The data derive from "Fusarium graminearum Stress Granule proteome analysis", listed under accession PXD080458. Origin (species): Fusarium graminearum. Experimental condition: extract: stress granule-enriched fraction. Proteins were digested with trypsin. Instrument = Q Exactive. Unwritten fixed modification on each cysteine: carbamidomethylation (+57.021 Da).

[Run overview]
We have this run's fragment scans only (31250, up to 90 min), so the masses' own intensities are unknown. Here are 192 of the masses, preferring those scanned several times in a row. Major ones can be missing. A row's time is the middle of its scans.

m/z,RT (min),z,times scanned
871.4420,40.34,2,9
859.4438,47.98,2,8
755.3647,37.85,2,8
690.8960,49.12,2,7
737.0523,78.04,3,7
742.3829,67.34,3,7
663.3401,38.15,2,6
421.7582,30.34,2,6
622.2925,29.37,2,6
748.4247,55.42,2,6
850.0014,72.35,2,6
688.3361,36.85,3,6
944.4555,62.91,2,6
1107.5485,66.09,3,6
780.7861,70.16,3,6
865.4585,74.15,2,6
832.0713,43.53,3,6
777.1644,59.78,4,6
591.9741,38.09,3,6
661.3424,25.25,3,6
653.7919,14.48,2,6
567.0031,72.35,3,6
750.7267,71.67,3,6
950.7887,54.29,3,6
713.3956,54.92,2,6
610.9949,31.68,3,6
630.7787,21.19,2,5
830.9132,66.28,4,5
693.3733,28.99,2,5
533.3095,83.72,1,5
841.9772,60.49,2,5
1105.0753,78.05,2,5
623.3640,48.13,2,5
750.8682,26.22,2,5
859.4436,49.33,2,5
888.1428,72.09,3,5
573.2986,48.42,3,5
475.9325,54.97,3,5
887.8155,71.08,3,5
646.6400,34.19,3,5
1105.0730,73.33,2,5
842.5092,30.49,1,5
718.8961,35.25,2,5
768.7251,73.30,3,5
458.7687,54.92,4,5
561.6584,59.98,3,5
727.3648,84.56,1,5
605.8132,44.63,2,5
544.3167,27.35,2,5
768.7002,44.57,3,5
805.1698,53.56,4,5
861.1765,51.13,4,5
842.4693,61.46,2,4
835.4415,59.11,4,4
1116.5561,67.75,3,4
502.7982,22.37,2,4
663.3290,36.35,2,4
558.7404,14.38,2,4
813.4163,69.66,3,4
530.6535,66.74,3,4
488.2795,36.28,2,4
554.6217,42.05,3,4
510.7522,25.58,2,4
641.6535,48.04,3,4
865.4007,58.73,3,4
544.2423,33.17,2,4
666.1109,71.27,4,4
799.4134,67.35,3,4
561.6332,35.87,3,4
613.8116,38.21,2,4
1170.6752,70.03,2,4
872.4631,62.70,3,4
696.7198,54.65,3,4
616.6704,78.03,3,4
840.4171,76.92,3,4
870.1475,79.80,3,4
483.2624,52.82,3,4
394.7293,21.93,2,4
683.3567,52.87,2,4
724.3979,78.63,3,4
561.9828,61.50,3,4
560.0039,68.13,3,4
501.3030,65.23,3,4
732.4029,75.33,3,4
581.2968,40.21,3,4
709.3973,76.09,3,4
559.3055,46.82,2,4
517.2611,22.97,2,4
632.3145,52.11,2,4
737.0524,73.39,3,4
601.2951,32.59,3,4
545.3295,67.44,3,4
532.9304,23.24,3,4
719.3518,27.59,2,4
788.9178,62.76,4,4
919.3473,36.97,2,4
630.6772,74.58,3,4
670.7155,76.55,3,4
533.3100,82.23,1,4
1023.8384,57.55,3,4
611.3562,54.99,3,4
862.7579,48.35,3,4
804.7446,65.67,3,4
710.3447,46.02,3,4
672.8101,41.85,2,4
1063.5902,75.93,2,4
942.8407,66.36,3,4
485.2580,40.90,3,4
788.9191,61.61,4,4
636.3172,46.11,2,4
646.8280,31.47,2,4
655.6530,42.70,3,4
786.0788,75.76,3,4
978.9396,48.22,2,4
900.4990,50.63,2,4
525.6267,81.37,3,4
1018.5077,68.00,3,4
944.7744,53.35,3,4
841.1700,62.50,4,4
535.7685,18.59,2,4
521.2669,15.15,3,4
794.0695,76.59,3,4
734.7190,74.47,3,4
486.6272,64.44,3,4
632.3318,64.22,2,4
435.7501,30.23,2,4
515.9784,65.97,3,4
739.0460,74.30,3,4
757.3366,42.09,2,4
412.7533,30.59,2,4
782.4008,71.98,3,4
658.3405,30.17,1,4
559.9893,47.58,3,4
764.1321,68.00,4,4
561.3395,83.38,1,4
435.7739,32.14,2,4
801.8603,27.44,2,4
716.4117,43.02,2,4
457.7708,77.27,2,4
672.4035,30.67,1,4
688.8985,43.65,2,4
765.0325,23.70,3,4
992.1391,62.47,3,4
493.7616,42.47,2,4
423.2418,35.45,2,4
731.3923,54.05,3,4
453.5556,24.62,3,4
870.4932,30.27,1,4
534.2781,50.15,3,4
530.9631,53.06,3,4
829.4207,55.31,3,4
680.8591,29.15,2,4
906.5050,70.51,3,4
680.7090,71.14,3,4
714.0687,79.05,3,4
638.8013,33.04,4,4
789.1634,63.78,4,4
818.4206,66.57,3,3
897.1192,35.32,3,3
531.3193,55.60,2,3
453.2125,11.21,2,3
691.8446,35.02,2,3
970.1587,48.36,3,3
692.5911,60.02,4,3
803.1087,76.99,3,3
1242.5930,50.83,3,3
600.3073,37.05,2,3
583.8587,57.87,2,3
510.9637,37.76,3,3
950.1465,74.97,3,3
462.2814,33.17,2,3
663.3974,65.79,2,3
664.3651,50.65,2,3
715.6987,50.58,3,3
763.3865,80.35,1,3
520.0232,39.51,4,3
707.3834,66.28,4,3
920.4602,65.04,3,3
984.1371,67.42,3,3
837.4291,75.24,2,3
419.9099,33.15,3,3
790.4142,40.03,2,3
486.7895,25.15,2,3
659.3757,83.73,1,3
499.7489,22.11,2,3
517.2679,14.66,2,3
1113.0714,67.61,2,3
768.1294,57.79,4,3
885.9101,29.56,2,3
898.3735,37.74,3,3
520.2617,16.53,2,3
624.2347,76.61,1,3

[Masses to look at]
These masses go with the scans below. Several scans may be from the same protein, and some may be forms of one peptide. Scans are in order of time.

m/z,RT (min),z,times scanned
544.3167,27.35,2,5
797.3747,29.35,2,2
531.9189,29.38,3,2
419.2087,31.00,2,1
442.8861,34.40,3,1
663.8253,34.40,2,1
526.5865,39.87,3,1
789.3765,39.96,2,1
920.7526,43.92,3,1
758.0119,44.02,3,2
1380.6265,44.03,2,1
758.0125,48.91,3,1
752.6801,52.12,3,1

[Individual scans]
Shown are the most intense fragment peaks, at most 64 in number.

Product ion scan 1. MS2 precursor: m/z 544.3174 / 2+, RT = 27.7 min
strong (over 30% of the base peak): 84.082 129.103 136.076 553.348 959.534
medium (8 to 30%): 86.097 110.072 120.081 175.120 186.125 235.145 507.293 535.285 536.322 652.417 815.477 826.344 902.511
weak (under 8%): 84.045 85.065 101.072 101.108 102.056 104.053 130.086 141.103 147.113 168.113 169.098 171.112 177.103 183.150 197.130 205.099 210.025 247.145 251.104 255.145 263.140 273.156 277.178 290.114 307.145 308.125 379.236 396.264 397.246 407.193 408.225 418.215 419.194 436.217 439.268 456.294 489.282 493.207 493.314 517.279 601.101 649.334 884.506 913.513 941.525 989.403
Call: KGSYVPPALR (prob. 99%)
Ions assigned:
* 84.08 = imm(K-NH3)
* 86.10 = imm(L/I)
* 101.11 = a1+
* 136.08 = imm(Y)
* 168.11 = b2-H2O+
* 169.10 = b2-NH3+
* 175.12 = y1+
* 186.13 = b2+
* 197.13 = internal-VP
* 235.15 = internal-YV-CO
* 251.10 = internal-SY
* 255.15 = b3-H2O+
* 263.14 = internal-YV
* 273.16 = b3+
* 277.18 = y5++
* 290.11 = internal-GSY-H2O
* 308.13 = internal-GSY
* 379.24 = internal-PPAL
* 407.19 = internal-GSYV
* 408.23 = a4+
* 419.19 = b4-NH3+
* 436.22 = b4+
* 439.27 = y4-NH3+
* 456.29 = y4+
* 507.29 = a5+
* 517.28 = b5-H2O+
* 535.29 = b5+
* 536.32 = y5-NH3+
* 553.35 = y5+
* 652.42 = y6+
* 815.48 = y7+
* 884.51 = y8-H2O+
* 902.51 = y8+
* 913.51 = b9+
* 941.53 = y9-H2O+
* 959.53 = y9+

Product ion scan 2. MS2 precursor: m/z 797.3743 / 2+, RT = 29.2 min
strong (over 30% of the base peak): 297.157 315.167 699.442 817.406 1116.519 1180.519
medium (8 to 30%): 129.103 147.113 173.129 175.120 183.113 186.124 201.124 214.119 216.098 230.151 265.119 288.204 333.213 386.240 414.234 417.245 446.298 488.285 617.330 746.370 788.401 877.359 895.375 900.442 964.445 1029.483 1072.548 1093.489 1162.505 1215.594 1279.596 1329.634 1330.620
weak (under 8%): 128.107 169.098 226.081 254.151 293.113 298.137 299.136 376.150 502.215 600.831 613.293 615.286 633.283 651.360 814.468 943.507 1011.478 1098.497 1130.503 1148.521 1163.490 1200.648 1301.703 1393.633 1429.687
Call: VTNVSEM(+15.99)AEEAELR (prob. 99%)
Ions assigned:
* 173.13 = a2+
* 175.12 = y1+
* 183.11 = b2-H2O+
* 186.12 = internal-NV-CO
* 201.12 = b2+
* 214.12 = internal-NV
* 216.10 = internal-TN
* 288.20 = y2+
* 297.16 = b3-H2O+
* 298.14 = b3-NH3+
* 315.17 = b3+
* 386.24 = a4+
* 414.23 = b4+
* 417.25 = y3+
* 488.29 = y4+
* 613.29 = b6-NH3+
* 617.33 = y5+
* 746.37 = y6+
* 817.41 = y7+
* 900.44 = y8-CH4SO+
* 964.45 = y8+
* 1029.48 = y9-CH4SO+
* 1093.49 = y9+
* 1116.52 = y10-CH4SO+
* 1162.51 = y10-H2O+
* 1163.49 = y10-NH3+
* 1180.52 = y10+
* 1215.59 = y11-CH4SO+
* 1279.60 = y11+
* 1329.63 = y12-CH4SO+
* 1393.63 = y12+
Likely interfering peptide: EYTKEEDPGVLSVK, charge 2, m/z 797.40; its peaks: y1+ 147.11, b2+ 293.11, y3+ 333.21, y4+ 446.30, y7+ 699.44, y8+ 814.47, b7+ 895.38, y9+ 943.51, b10+ 1148.52, y11+ 1200.65, y12+ 1301.70

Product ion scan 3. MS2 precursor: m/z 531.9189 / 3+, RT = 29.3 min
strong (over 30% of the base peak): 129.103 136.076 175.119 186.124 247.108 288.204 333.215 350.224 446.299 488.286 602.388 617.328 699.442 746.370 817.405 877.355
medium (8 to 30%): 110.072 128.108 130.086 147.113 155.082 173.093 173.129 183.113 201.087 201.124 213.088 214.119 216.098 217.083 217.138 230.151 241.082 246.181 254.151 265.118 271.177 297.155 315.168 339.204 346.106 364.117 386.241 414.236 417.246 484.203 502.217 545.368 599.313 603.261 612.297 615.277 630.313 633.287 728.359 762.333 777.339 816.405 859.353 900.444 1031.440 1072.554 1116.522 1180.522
Same neutral mass as scan 2, in a different charge state and at about the same time. Recurring here: scan 2's y1+, y2+, y3+, y4+, y5+, y6+, y7+ and y10+.
Call: VTNVSEM(+15.99)AEEAELR (prob. 99%)
Ions assigned:
* 173.13 = a2+
* 175.12 = y1+
* 183.11 = b2-H2O+
* 201.12 = b2+
* 271.18 = y2-NH3+
* 288.20 = y2+
* 297.16 = b3-H2O+
* 315.17 = b3+
* 346.11 = internal-SEM(+15.99)-H2O
* 364.12 = internal-SEM(+15.99)
* 386.24 = a4+
* 414.24 = b4+
* 417.25 = y3+
* 488.29 = y4+
* 599.31 = y5-H2O+
* 612.30 = b6-H2O+
* 617.33 = y5+
* 630.31 = b6+
* 728.36 = y6-H2O+
* 746.37 = y6+
* 777.34 = b7+
* 817.41 = y7+
* 900.44 = y8-CH4SO+
* 1116.52 = y10-CH4SO+
* 1180.52 = y10+
Likely interfering peptide: EYTKEEDPGVLSVK, charge 3, m/z 531.94; its peaks: y1+ 147.11, y2+ 246.18, y3+ 333.22, y4+ 446.30, y5+ 545.37, y6+ 602.39, y7+ 699.44, y10+ 1072.55

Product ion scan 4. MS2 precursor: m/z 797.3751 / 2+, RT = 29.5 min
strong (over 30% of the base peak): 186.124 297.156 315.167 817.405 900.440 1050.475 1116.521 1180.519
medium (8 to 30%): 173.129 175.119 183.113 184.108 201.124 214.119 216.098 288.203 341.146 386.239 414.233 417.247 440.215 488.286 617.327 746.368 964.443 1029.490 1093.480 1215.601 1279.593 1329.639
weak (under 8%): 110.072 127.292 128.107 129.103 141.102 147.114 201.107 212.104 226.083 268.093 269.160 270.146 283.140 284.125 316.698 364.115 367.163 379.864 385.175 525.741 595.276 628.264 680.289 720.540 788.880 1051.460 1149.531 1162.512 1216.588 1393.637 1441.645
The same neutral mass as scan 3, in a different charge state and at about the same time. Shared peaks include scan 3's y1+, y2+, y3+, y4+, y5+, y6+, y7+ and y10+.
Call: VTNVSEM(+15.99)AEEAELR (prob. 99%)
Ions assigned:
* 173.13 = a2+
* 175.12 = y1+
* 183.11 = b2-H2O+
* 186.12 = internal-NV-CO
* 201.12 = b2+
* 214.12 = internal-NV
* 216.10 = internal-TN
* 288.20 = y2+
* 297.16 = b3-H2O+
* 315.17 = b3+
* 364.12 = internal-SEM(+15.99)
* 386.24 = a4+
* 414.23 = b4+
* 417.25 = y3+
* 488.29 = y4+
* 617.33 = y5+
* 746.37 = y6+
* 817.41 = y7+
* 900.44 = y8-CH4SO+
* 964.44 = y8+
* 1029.49 = y9-CH4SO+
* 1093.48 = y9+
* 1116.52 = y10-CH4SO+
* 1162.51 = y10-H2O+
* 1180.52 = y10+
* 1279.59 = y11+
* 1329.64 = y12-CH4SO+
* 1393.64 = y12+

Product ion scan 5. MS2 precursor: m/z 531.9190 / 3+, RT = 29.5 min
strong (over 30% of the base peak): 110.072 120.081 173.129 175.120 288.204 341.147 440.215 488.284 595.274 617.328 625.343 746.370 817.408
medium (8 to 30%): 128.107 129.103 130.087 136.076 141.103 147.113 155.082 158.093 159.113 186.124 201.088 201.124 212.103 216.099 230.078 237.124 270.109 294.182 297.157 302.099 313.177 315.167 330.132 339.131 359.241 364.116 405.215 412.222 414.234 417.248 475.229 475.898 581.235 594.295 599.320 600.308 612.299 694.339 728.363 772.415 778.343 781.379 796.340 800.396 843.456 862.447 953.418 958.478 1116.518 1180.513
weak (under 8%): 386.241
The same precursor as scan 3 and at about the same time. Recurring here: scan 3's y1+, y2+, y3+, y4+, y5+, y6+, y7+ and y10+.
Call: VTNVSEM(+15.99)AEEAELR (prob. 99%)
Ions assigned:
* 158.09 = y1-NH3+
* 173.13 = a2+
* 175.12 = y1+
* 201.12 = b2+
* 288.20 = y2+
* 297.16 = b3-H2O+
* 315.17 = b3+
* 330.13 = internal-AEE
* 364.12 = internal-SEM(+15.99)
* 386.24 = a4+
* 414.23 = b4+
* 417.25 = y3+
* 488.28 = y4+
* 599.32 = y5-H2O+
* 612.30 = b6-H2O+
* 617.33 = y5+
* 728.36 = y6-H2O+
* 746.37 = y6+
* 817.41 = y7+
* 1116.52 = y10-CH4SO+
* 1180.51 = y10+

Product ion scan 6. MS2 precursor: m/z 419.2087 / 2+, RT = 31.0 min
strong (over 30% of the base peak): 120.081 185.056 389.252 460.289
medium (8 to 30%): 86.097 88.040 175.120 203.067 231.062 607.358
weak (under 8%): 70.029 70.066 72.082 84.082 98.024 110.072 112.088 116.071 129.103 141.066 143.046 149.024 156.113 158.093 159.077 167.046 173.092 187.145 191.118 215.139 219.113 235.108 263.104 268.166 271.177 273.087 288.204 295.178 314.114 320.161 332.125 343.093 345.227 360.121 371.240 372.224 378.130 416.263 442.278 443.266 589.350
Call: DDFATLR (prob. 99%)
Ions assigned:
* 86.10 = imm(L/I)
* 88.04 = a1+
* 112.09 = imm(R-NH3)
* 120.08 = imm(F)
* 158.09 = y1-NH3+
* 173.09 = internal-AT
* 175.12 = y1+
* 187.15 = internal-TL-CO
* 191.12 = internal-FA-CO
* 203.07 = a2+
* 215.14 = internal-TL
* 219.11 = internal-FA
* 231.06 = b2+
* 235.11 = internal-DF-CO
* 263.10 = internal-DF
* 271.18 = y2-NH3+
* 288.20 = y2+
* 295.18 = y5-H2O++
* 320.16 = internal-FAT
* 360.12 = b3-H2O+
* 371.24 = y3-H2O+
* 372.22 = y3-NH3+
* 378.13 = b3+
* 389.25 = y3+
* 442.28 = y4-H2O+
* 443.27 = y4-NH3+
* 460.29 = y4+
* 589.35 = y5-H2O+
* 607.36 = y5+

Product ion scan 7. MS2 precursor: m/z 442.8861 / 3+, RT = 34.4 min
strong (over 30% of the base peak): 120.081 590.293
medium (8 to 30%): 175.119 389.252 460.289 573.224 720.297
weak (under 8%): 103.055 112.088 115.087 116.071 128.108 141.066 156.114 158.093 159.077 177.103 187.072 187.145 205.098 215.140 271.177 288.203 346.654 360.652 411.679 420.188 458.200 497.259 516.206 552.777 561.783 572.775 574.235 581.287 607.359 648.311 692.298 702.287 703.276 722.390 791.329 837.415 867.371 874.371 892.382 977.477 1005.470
Relative to scan 6, this peptide measures about 489.23 Da heavier. The peaks in common include scan 6's y1+, y2+, y3+, y4+ and y5+. Moved by the same mass: that scan's b2+ to 720.30 (b6+ here), b3+ to 867.37 (b7+ here).
Call: FGERDDFATLR (prob. 99%)
Ions assigned:
* 112.09 = imm(R-NH3)
* 120.08 = imm(F)
* 158.09 = y1-NH3+
* 159.08 = internal-GE-CO
* 175.12 = y1+
* 177.10 = a2+
* 187.07 = internal-GE
* 187.15 = internal-TL-CO
* 205.10 = b2+
* 215.14 = internal-TL
* 271.18 = y2-NH3+
* 288.20 = y2+
* 360.65 = b6++
* 389.25 = y3+
* 458.20 = internal-GERD
* 460.29 = y4+
* 497.26 = y8++
* 516.21 = internal-ERDD
* 552.78 = y9-H2O++
* 561.78 = y9++
* 581.29 = y10-H2O++
* 590.29 = y10++
* 607.36 = y5+
* 692.30 = a6+
* 702.29 = b6-H2O+
* 703.28 = b6-NH3+
* 720.30 = b6+
* 722.39 = y6+
* 837.42 = y7+
* 867.37 = b7+

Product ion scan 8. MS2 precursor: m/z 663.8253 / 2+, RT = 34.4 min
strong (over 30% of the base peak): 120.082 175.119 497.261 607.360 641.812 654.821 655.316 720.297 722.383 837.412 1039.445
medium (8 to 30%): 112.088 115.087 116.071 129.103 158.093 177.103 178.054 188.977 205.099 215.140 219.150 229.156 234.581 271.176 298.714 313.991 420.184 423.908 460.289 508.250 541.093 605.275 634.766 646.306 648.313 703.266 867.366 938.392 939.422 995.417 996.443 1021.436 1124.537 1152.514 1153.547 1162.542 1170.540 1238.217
Same neutral mass as scan 7, at another charge and at about the same time. The peaks in common include scan 7's b6+, b7+, y1+, y4+, y5+, y6+, y7+ and y8++.
Call: FGERDDFATLR (prob. 99%)
Ions assigned:
* 112.09 = imm(R-NH3)
* 120.08 = imm(F)
* 158.09 = y1-NH3+
* 175.12 = y1+
* 177.10 = a2+
* 205.10 = b2+
* 215.14 = internal-TL
* 271.18 = y2-NH3+
* 460.29 = y4+
* 497.26 = y8++
* 605.28 = b5+
* 607.36 = y5+
* 654.82 = precursor-H2O++
* 655.32 = precursor-NH3++
* 703.27 = b6-NH3+
* 720.30 = b6+
* 722.38 = y6+
* 837.41 = y7+
* 867.37 = b7+
* 938.39 = b8+
* 1021.44 = b9-H2O+
* 1039.45 = b9+
* 1162.54 = y10-NH3+

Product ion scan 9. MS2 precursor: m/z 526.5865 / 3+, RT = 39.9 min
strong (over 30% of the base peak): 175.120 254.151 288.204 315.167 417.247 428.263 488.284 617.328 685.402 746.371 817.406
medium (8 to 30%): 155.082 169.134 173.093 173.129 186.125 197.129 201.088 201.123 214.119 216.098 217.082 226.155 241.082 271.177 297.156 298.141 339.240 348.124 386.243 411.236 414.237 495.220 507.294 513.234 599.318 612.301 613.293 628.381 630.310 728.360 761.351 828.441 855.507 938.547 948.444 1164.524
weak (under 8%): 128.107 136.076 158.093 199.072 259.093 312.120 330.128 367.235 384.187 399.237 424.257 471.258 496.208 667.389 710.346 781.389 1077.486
Relative to scan 2, this peptide measures about 16.00 Da lighter. Recurring here: that scan's b4+, y1+, y2+, y3+, y4+, y5+, y6+ and y7+. Moved by the same mass: scan 2's y8+ to 948.44, y9+ to 1077.49, y10+ to 1164.52.
Call: VTNVSEMAEEAELR (prob. 99%)
Ions assigned:
* 158.09 = y1-NH3+
* 173.09 = internal-AE-CO
* 173.13 = a2+
* 175.12 = y1+
* 186.13 = internal-NV-CO
* 199.07 = internal-SE-H2O
* 201.09 = internal-AE
* 201.12 = b2+
* 214.12 = internal-NV
* 216.10 = internal-TN
* 217.08 = internal-SE
* 241.08 = internal-EE-H2O
* 259.09 = internal-EE
* 271.18 = y2-NH3+
* 288.20 = y2+
* 297.16 = b3-H2O+
* 298.14 = b3-NH3+
* 312.12 = internal-AEE-H2O
* 315.17 = b3+
* 330.13 = internal-AEE
* 348.12 = internal-SEM
* 386.24 = a4+
* 399.24 = y3-H2O+
* 414.24 = b4+
* 417.25 = y3+
* 471.26 = y4-NH3+
* 488.28 = y4+
* 599.32 = y5-H2O+
* 612.30 = b6-H2O+
* 617.33 = y5+
* 630.31 = b6+
* 728.36 = y6-H2O+
* 746.37 = y6+
* 761.35 = b7+
* 817.41 = y7+
* 948.44 = y8+
* 1077.49 = y9+
* 1164.52 = y10+

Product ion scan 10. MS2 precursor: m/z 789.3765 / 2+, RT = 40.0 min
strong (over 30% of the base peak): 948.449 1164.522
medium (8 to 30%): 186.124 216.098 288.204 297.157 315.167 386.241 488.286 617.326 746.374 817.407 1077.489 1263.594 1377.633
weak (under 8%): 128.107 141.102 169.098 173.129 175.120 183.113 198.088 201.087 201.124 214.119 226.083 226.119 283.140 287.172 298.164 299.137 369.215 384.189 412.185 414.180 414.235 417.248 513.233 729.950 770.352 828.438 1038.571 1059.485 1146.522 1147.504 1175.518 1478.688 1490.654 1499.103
The same neutral mass as scan 9, at another charge and at about the same time. Shared peaks include that scan's y3+, y4+, y5+, y6+, y7+, y8+, y9+ and y10+.
Call: VTNVSEMAEEAELR (prob. 99%)
Ions assigned:
* 173.13 = a2+
* 175.12 = y1+
* 183.11 = b2-H2O+
* 186.12 = internal-NV-CO
* 198.09 = internal-TN-H2O
* 201.09 = internal-AE
* 201.12 = b2+
* 214.12 = internal-NV
* 216.10 = internal-TN
* 287.17 = a3+
* 288.20 = y2+
* 297.16 = b3-H2O+
* 315.17 = b3+
* 386.24 = a4+
* 414.24 = b4+
* 417.25 = y3+
* 488.29 = y4+
* 617.33 = y5+
* 746.37 = y6+
* 817.41 = y7+
* 948.45 = y8+
* 1059.49 = y9-H2O+
* 1077.49 = y9+
* 1146.52 = y10-H2O+
* 1147.50 = y10-NH3+
* 1164.52 = y10+
* 1263.59 = y11+
* 1377.63 = y12+
* 1478.69 = y13+

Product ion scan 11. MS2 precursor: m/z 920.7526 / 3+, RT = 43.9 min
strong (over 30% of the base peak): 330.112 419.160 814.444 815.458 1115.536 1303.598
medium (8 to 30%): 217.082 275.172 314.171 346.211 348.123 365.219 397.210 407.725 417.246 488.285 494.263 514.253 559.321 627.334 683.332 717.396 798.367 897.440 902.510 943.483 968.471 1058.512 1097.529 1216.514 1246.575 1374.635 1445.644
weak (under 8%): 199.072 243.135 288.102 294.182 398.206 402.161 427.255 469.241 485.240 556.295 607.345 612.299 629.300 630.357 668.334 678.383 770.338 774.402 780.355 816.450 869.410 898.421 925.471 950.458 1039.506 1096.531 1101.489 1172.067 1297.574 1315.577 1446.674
Call: DTMAPIGESGAADVAAGMGDEPSAAAAAGAK (prob. 99%)
Ions assigned:
* 199.07 = b2-H2O+
* 217.08 = b2+
* 275.17 = y3+
* 330.11 = b3-H2O+
* 346.21 = y4+
* 348.12 = b3+
* 397.21 = internal-PIGE
* 398.21 = internal-PSAAA
* 407.73 = y10++
* 417.25 = y5+
* 419.16 = b4+
* 469.24 = internal-PSAAAA
* 488.29 = y6+
* 559.32 = y7+
* 629.30 = b6+
* 630.36 = y8+
* 717.40 = y9+
* 814.44 = y10+
* 925.47 = y11-H2O+
* 943.48 = y11+
* 1058.51 = y12+
* 1097.53 = y13-H2O+
* 1101.49 = b12+
* 1115.54 = y13+
* 1216.51 = b13+
* 1246.58 = y14+
* 1297.57 = b14-H2O+
* 1303.60 = y15+
* 1315.58 = b14+
* 1374.64 = y16+

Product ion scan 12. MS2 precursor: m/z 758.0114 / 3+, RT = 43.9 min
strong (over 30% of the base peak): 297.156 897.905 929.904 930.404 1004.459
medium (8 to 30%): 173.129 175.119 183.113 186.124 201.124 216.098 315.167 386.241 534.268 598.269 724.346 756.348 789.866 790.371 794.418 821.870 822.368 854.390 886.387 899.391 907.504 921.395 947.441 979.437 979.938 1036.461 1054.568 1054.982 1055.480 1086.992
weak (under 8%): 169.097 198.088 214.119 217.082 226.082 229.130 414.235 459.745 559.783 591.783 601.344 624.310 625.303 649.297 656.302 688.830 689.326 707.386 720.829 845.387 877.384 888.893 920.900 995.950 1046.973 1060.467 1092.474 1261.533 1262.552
Against scan 4, this peptide measures about 678.28 Da heavier. Shared peaks include that scan's b2+, b3+, b4+ and y1+.
Call: VTNVSEMAEEAELRDM(+15.99)FER (prob. 99%)
Ions assigned:
* 173.13 = a2+
* 175.12 = y1+
* 183.11 = b2-H2O+
* 201.12 = b2+
* 297.16 = b3-H2O+
* 315.17 = b3+
* 386.24 = a4+
* 414.24 = b4+
* 534.27 = y4-CH4SO+
* 559.78 = y9-CH4SO++
* 591.78 = y9++
* 598.27 = y4+
* 624.31 = y10-CH4SO++
* 649.30 = y5-CH4SO+
* 656.30 = y10++
* 688.83 = y11-CH4SO++
* 689.33 = y11-CH4SO++ iso1
* 720.83 = y11++
* 724.35 = y12-CH4SO++
* 756.35 = y12++
* 789.87 = y13-CH4SO++
* 790.37 = y13-CH4SO++ iso1
* 821.87 = y13++
* 822.37 = y13++ iso1
* 854.39 = y14-CH4SO++
* 877.38 = y14-H2O++
* 886.39 = y14++
* 897.91 = y15-CH4SO++
* 920.90 = y15-H2O++
* 921.40 = y15-NH3++
* 929.90 = y15++
* 930.40 = y15++ iso1
* 947.44 = y16-CH4SO++
* 979.44 = y16++
* 979.94 = y16++ iso1
* 1004.46 = y17-CH4SO++
* 1036.46 = y17++
* 1054.98 = y18-CH4SO++
* 1055.48 = y18-CH4SO++ iso1
* 1086.99 = y18++

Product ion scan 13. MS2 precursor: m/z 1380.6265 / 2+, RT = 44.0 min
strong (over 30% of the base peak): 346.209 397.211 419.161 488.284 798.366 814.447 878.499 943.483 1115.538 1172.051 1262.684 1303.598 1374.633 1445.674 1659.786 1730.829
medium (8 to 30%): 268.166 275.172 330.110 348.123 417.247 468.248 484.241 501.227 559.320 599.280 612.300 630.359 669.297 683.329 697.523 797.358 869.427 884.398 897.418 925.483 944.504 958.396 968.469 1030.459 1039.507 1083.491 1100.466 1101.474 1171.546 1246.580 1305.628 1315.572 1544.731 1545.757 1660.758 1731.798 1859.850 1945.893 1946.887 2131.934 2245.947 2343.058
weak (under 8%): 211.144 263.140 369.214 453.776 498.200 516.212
The same neutral mass as scan 11, at another charge and at about the same time. Shared peaks include that scan's y7+, y8+, y10+, y11+, y13+, y14+, y15+ and y16+.
Call: DTMAPIGESGAADVAAGMGDEPSAAAAAGAK (prob. 99%)
Ions assigned:
* 211.14 = internal-PI
* 268.17 = internal-PIG
* 275.17 = y3+
* 330.11 = b3-H2O+
* 346.21 = y4+
* 348.12 = b3+
* 397.21 = internal-PIGE
* 417.25 = y5+
* 419.16 = b4+
* 484.24 = internal-PIGES
* 488.28 = y6+
* 498.20 = b5-H2O+
* 516.21 = b5+
* 559.32 = y7+
* 630.36 = y8+
* 797.36 = b8-H2O+
* 814.45 = y10+
* 925.48 = y11-H2O+
* 943.48 = y11+
* 1030.46 = b11+
* 1083.49 = b12-H2O+
* 1115.54 = y13+
* 1171.55 = y27++
* 1172.05 = y27++ iso1
* 1246.58 = y14+
* 1303.60 = y15+
* 1315.57 = b14+
* 1374.63 = y16+
* 1445.67 = y17+
* 1544.73 = y18+
* 1659.79 = y19+
* 1730.83 = y20+
* 1945.89 = y23+
* 1946.89 = y23+ iso1
* 2131.93 = y25+

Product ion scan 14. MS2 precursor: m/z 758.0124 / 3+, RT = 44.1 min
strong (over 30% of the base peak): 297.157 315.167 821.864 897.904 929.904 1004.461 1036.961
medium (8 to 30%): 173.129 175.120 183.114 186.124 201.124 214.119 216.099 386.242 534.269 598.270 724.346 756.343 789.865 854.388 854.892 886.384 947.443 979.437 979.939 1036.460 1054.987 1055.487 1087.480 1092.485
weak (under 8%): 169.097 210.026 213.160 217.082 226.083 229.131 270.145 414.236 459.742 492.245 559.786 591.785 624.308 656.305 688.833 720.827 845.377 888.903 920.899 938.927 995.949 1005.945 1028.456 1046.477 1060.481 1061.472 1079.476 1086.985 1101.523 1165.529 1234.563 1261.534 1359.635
Same precursor as scan 12 and at about the same time. The peaks in common include scan 12's y11++, y12++, y13++, y14++, y15++, y16++, y17++ and y18++.
Call: VTNVSEMAEEAELRDM(+15.99)FER (prob. 99%)
Ions assigned:
* 173.13 = a2+
* 175.12 = y1+
* 183.11 = b2-H2O+
* 201.12 = b2+
* 297.16 = b3-H2O+
* 315.17 = b3+
* 386.24 = a4+
* 414.24 = b4+
* 534.27 = y4-CH4SO+
* 559.79 = y9-CH4SO++
* 591.79 = y9++
* 598.27 = y4+
* 624.31 = y10-CH4SO++
* 656.31 = y10++
* 720.83 = y11++
* 724.35 = y12-CH4SO++
* 756.34 = y12++
* 789.87 = y13-CH4SO++
* 821.86 = y13++
* 854.39 = y14-CH4SO++
* 854.89 = y14-CH4SO++ iso1
* 886.38 = y14++
* 897.90 = y15-CH4SO++
* 920.90 = y15-H2O++
* 929.90 = y15++
* 947.44 = y16-CH4SO++
* 979.44 = y16++
* 979.94 = y16++ iso1
* 1004.46 = y17-CH4SO++
* 1036.46 = y17++
* 1036.96 = y17++ iso1
* 1054.99 = y18-CH4SO++
* 1055.49 = y18-CH4SO++ iso1
* 1086.99 = y18++
* 1087.48 = y18++ iso1
* 1165.53 = y9-NH3+

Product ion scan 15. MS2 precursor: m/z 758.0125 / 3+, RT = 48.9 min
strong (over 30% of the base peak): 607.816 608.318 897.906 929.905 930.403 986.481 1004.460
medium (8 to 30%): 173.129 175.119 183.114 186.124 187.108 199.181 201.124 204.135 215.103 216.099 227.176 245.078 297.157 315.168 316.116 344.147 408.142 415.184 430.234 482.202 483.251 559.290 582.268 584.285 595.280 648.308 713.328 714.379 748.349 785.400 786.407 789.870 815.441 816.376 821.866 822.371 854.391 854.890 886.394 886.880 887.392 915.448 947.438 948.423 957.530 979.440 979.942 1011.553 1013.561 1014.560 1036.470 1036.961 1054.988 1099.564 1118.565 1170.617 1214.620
Same precursor as scan 14, but 5 min later. A modification may sit on another residue here, which would move the fragments between the two sites. Recurring here: that scan's b2+, b3+, y1+, y13++, y14++, y15++, y16++ and y17++.
Call: VTNVSEM(+15.99)AEEAELRDMFER (prob. 99%)
Ions assigned:
* 173.13 = a2+
* 175.12 = y1+
* 183.11 = b2-H2O+
* 201.12 = b2+
* 297.16 = b3-H2O+
* 315.17 = b3+
* 582.27 = y4+
* 648.31 = y10++
* 748.35 = y12++
* 789.87 = y13-CH4SO++
* 821.87 = y13++
* 822.37 = y13++ iso1
* 854.39 = y14-CH4SO++
* 854.89 = y14-CH4SO++ iso1
* 886.39 = y14++
* 897.91 = y15-CH4SO++
* 929.91 = y15++
* 930.40 = y15++ iso1
* 947.44 = y16-CH4SO++
* 979.44 = y16++
* 979.94 = y16++ iso1
* 1004.46 = y17-CH4SO++
* 1036.47 = y17++
Likely interfering peptide: VDEALAVYDEYVK, charge 2, m/z 757.38; its peaks: b2+ 215.10, b3+ 344.15, b4+ 415.18, y6+ 816.38, y7+ 915.45, y8+ 986.48, y9+ 1099.56

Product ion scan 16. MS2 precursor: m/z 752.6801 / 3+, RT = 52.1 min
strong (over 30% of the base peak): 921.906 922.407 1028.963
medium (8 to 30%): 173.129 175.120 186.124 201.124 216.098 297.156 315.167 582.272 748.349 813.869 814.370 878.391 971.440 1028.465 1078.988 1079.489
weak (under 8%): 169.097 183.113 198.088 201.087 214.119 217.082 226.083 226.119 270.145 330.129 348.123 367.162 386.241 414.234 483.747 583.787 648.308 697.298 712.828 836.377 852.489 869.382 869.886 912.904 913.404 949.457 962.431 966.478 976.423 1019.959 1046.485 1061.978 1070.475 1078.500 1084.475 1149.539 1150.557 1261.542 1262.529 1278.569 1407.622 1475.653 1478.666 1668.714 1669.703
Relative to scan 12, this peptide measures about 15.99 Da lighter. Recurring here: scan 12's b2+, b3+, b4+ and y1+. Moved by the same mass, divided by the ion's charge: scan 12's y4+ to 582.27, y9++ to 583.79, y10++ to 648.31, y11++ to 712.83, y12++ to 748.35.
Call: VTNVSEMAEEAELRDMFER (prob. 99%)
Ions assigned:
* 173.13 = a2+
* 175.12 = y1+
* 183.11 = b2-H2O+
* 186.12 = internal-NV-CO
* 198.09 = internal-TN-H2O
* 201.09 = internal-AE
* 201.12 = b2+
* 214.12 = internal-NV
* 216.10 = internal-TN
* 217.08 = internal-SE
* 226.12 = y3++
* 297.16 = b3-H2O+
* 315.17 = b3+
* 330.13 = internal-AEE
* 348.12 = internal-SEM
* 386.24 = a4+
* 414.23 = b4+
* 483.75 = y7++
* 582.27 = y4+
* 583.79 = y9++
* 648.31 = y10++
* 697.30 = y5+
* 712.83 = y11++
* 748.35 = y12++
* 813.87 = y13++
* 814.37 = y13++ iso1
* 836.38 = y6-NH3+
* 869.38 = y14-H2O++
* 869.89 = y14-H2O++ iso1
* 878.39 = y14++
* 912.90 = y15-H2O++
* 913.40 = y15-H2O++ iso1
* 921.91 = y15++
* 922.41 = y15++ iso1
* 949.46 = y7-NH3+
* 962.43 = y16-H2O++
* 966.48 = y7+
* 971.44 = y16++
* 1028.47 = y17++
* 1028.96 = y17++ iso1
* 1070.48 = y18-NH3++
* 1078.50 = y8-NH3+
* 1078.99 = y18++
* 1079.49 = y18++ iso1
* 1149.54 = y9-NH3+
* 1407.62 = y11-NH3+
* 1478.67 = y12-NH3+

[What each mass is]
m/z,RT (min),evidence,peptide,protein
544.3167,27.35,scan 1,KGSYVPPALR,TIF35
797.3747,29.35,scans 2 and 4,VTNVSEM(+15.99)AEEAELR,TIF35
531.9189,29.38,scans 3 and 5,VTNVSEM(+15.99)AEEAELR,TIF35
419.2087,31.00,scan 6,DDFATLR,TIF35
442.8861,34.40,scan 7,FGERDDFATLR,TIF35
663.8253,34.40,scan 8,FGERDDFATLR,TIF35
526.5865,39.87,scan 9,VTNVSEMAEEAELR,TIF35
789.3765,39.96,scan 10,VTNVSEMAEEAELR,TIF35
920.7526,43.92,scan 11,DTMAPIGESGAADVAAGMGDEPSAAAAAGAK,TIF35
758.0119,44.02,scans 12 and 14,VTNVSEMAEEAELRDM(+15.99)FER,TIF35
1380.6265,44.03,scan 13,DTMAPIGESGAADVAAGMGDEPSAAAAAGAK,TIF35
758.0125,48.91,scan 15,VTNVSEM(+15.99)AEEAELRDMFER,TIF35
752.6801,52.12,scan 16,VTNVSEMAEEAELRDMFER,TIF35

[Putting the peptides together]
- Scans 1, 2, 3, 4, 5, 6, 7, 8, 9, 10, 11, 12, 13, 14, 15 and 16: 6 peptides of Eukaryotic translation initiation factor 3 subunit G (TIF35, A0A2H3HAH5, Gibberella zeae). These scans cover residues 153-193 and 206-235 of its 293 residues.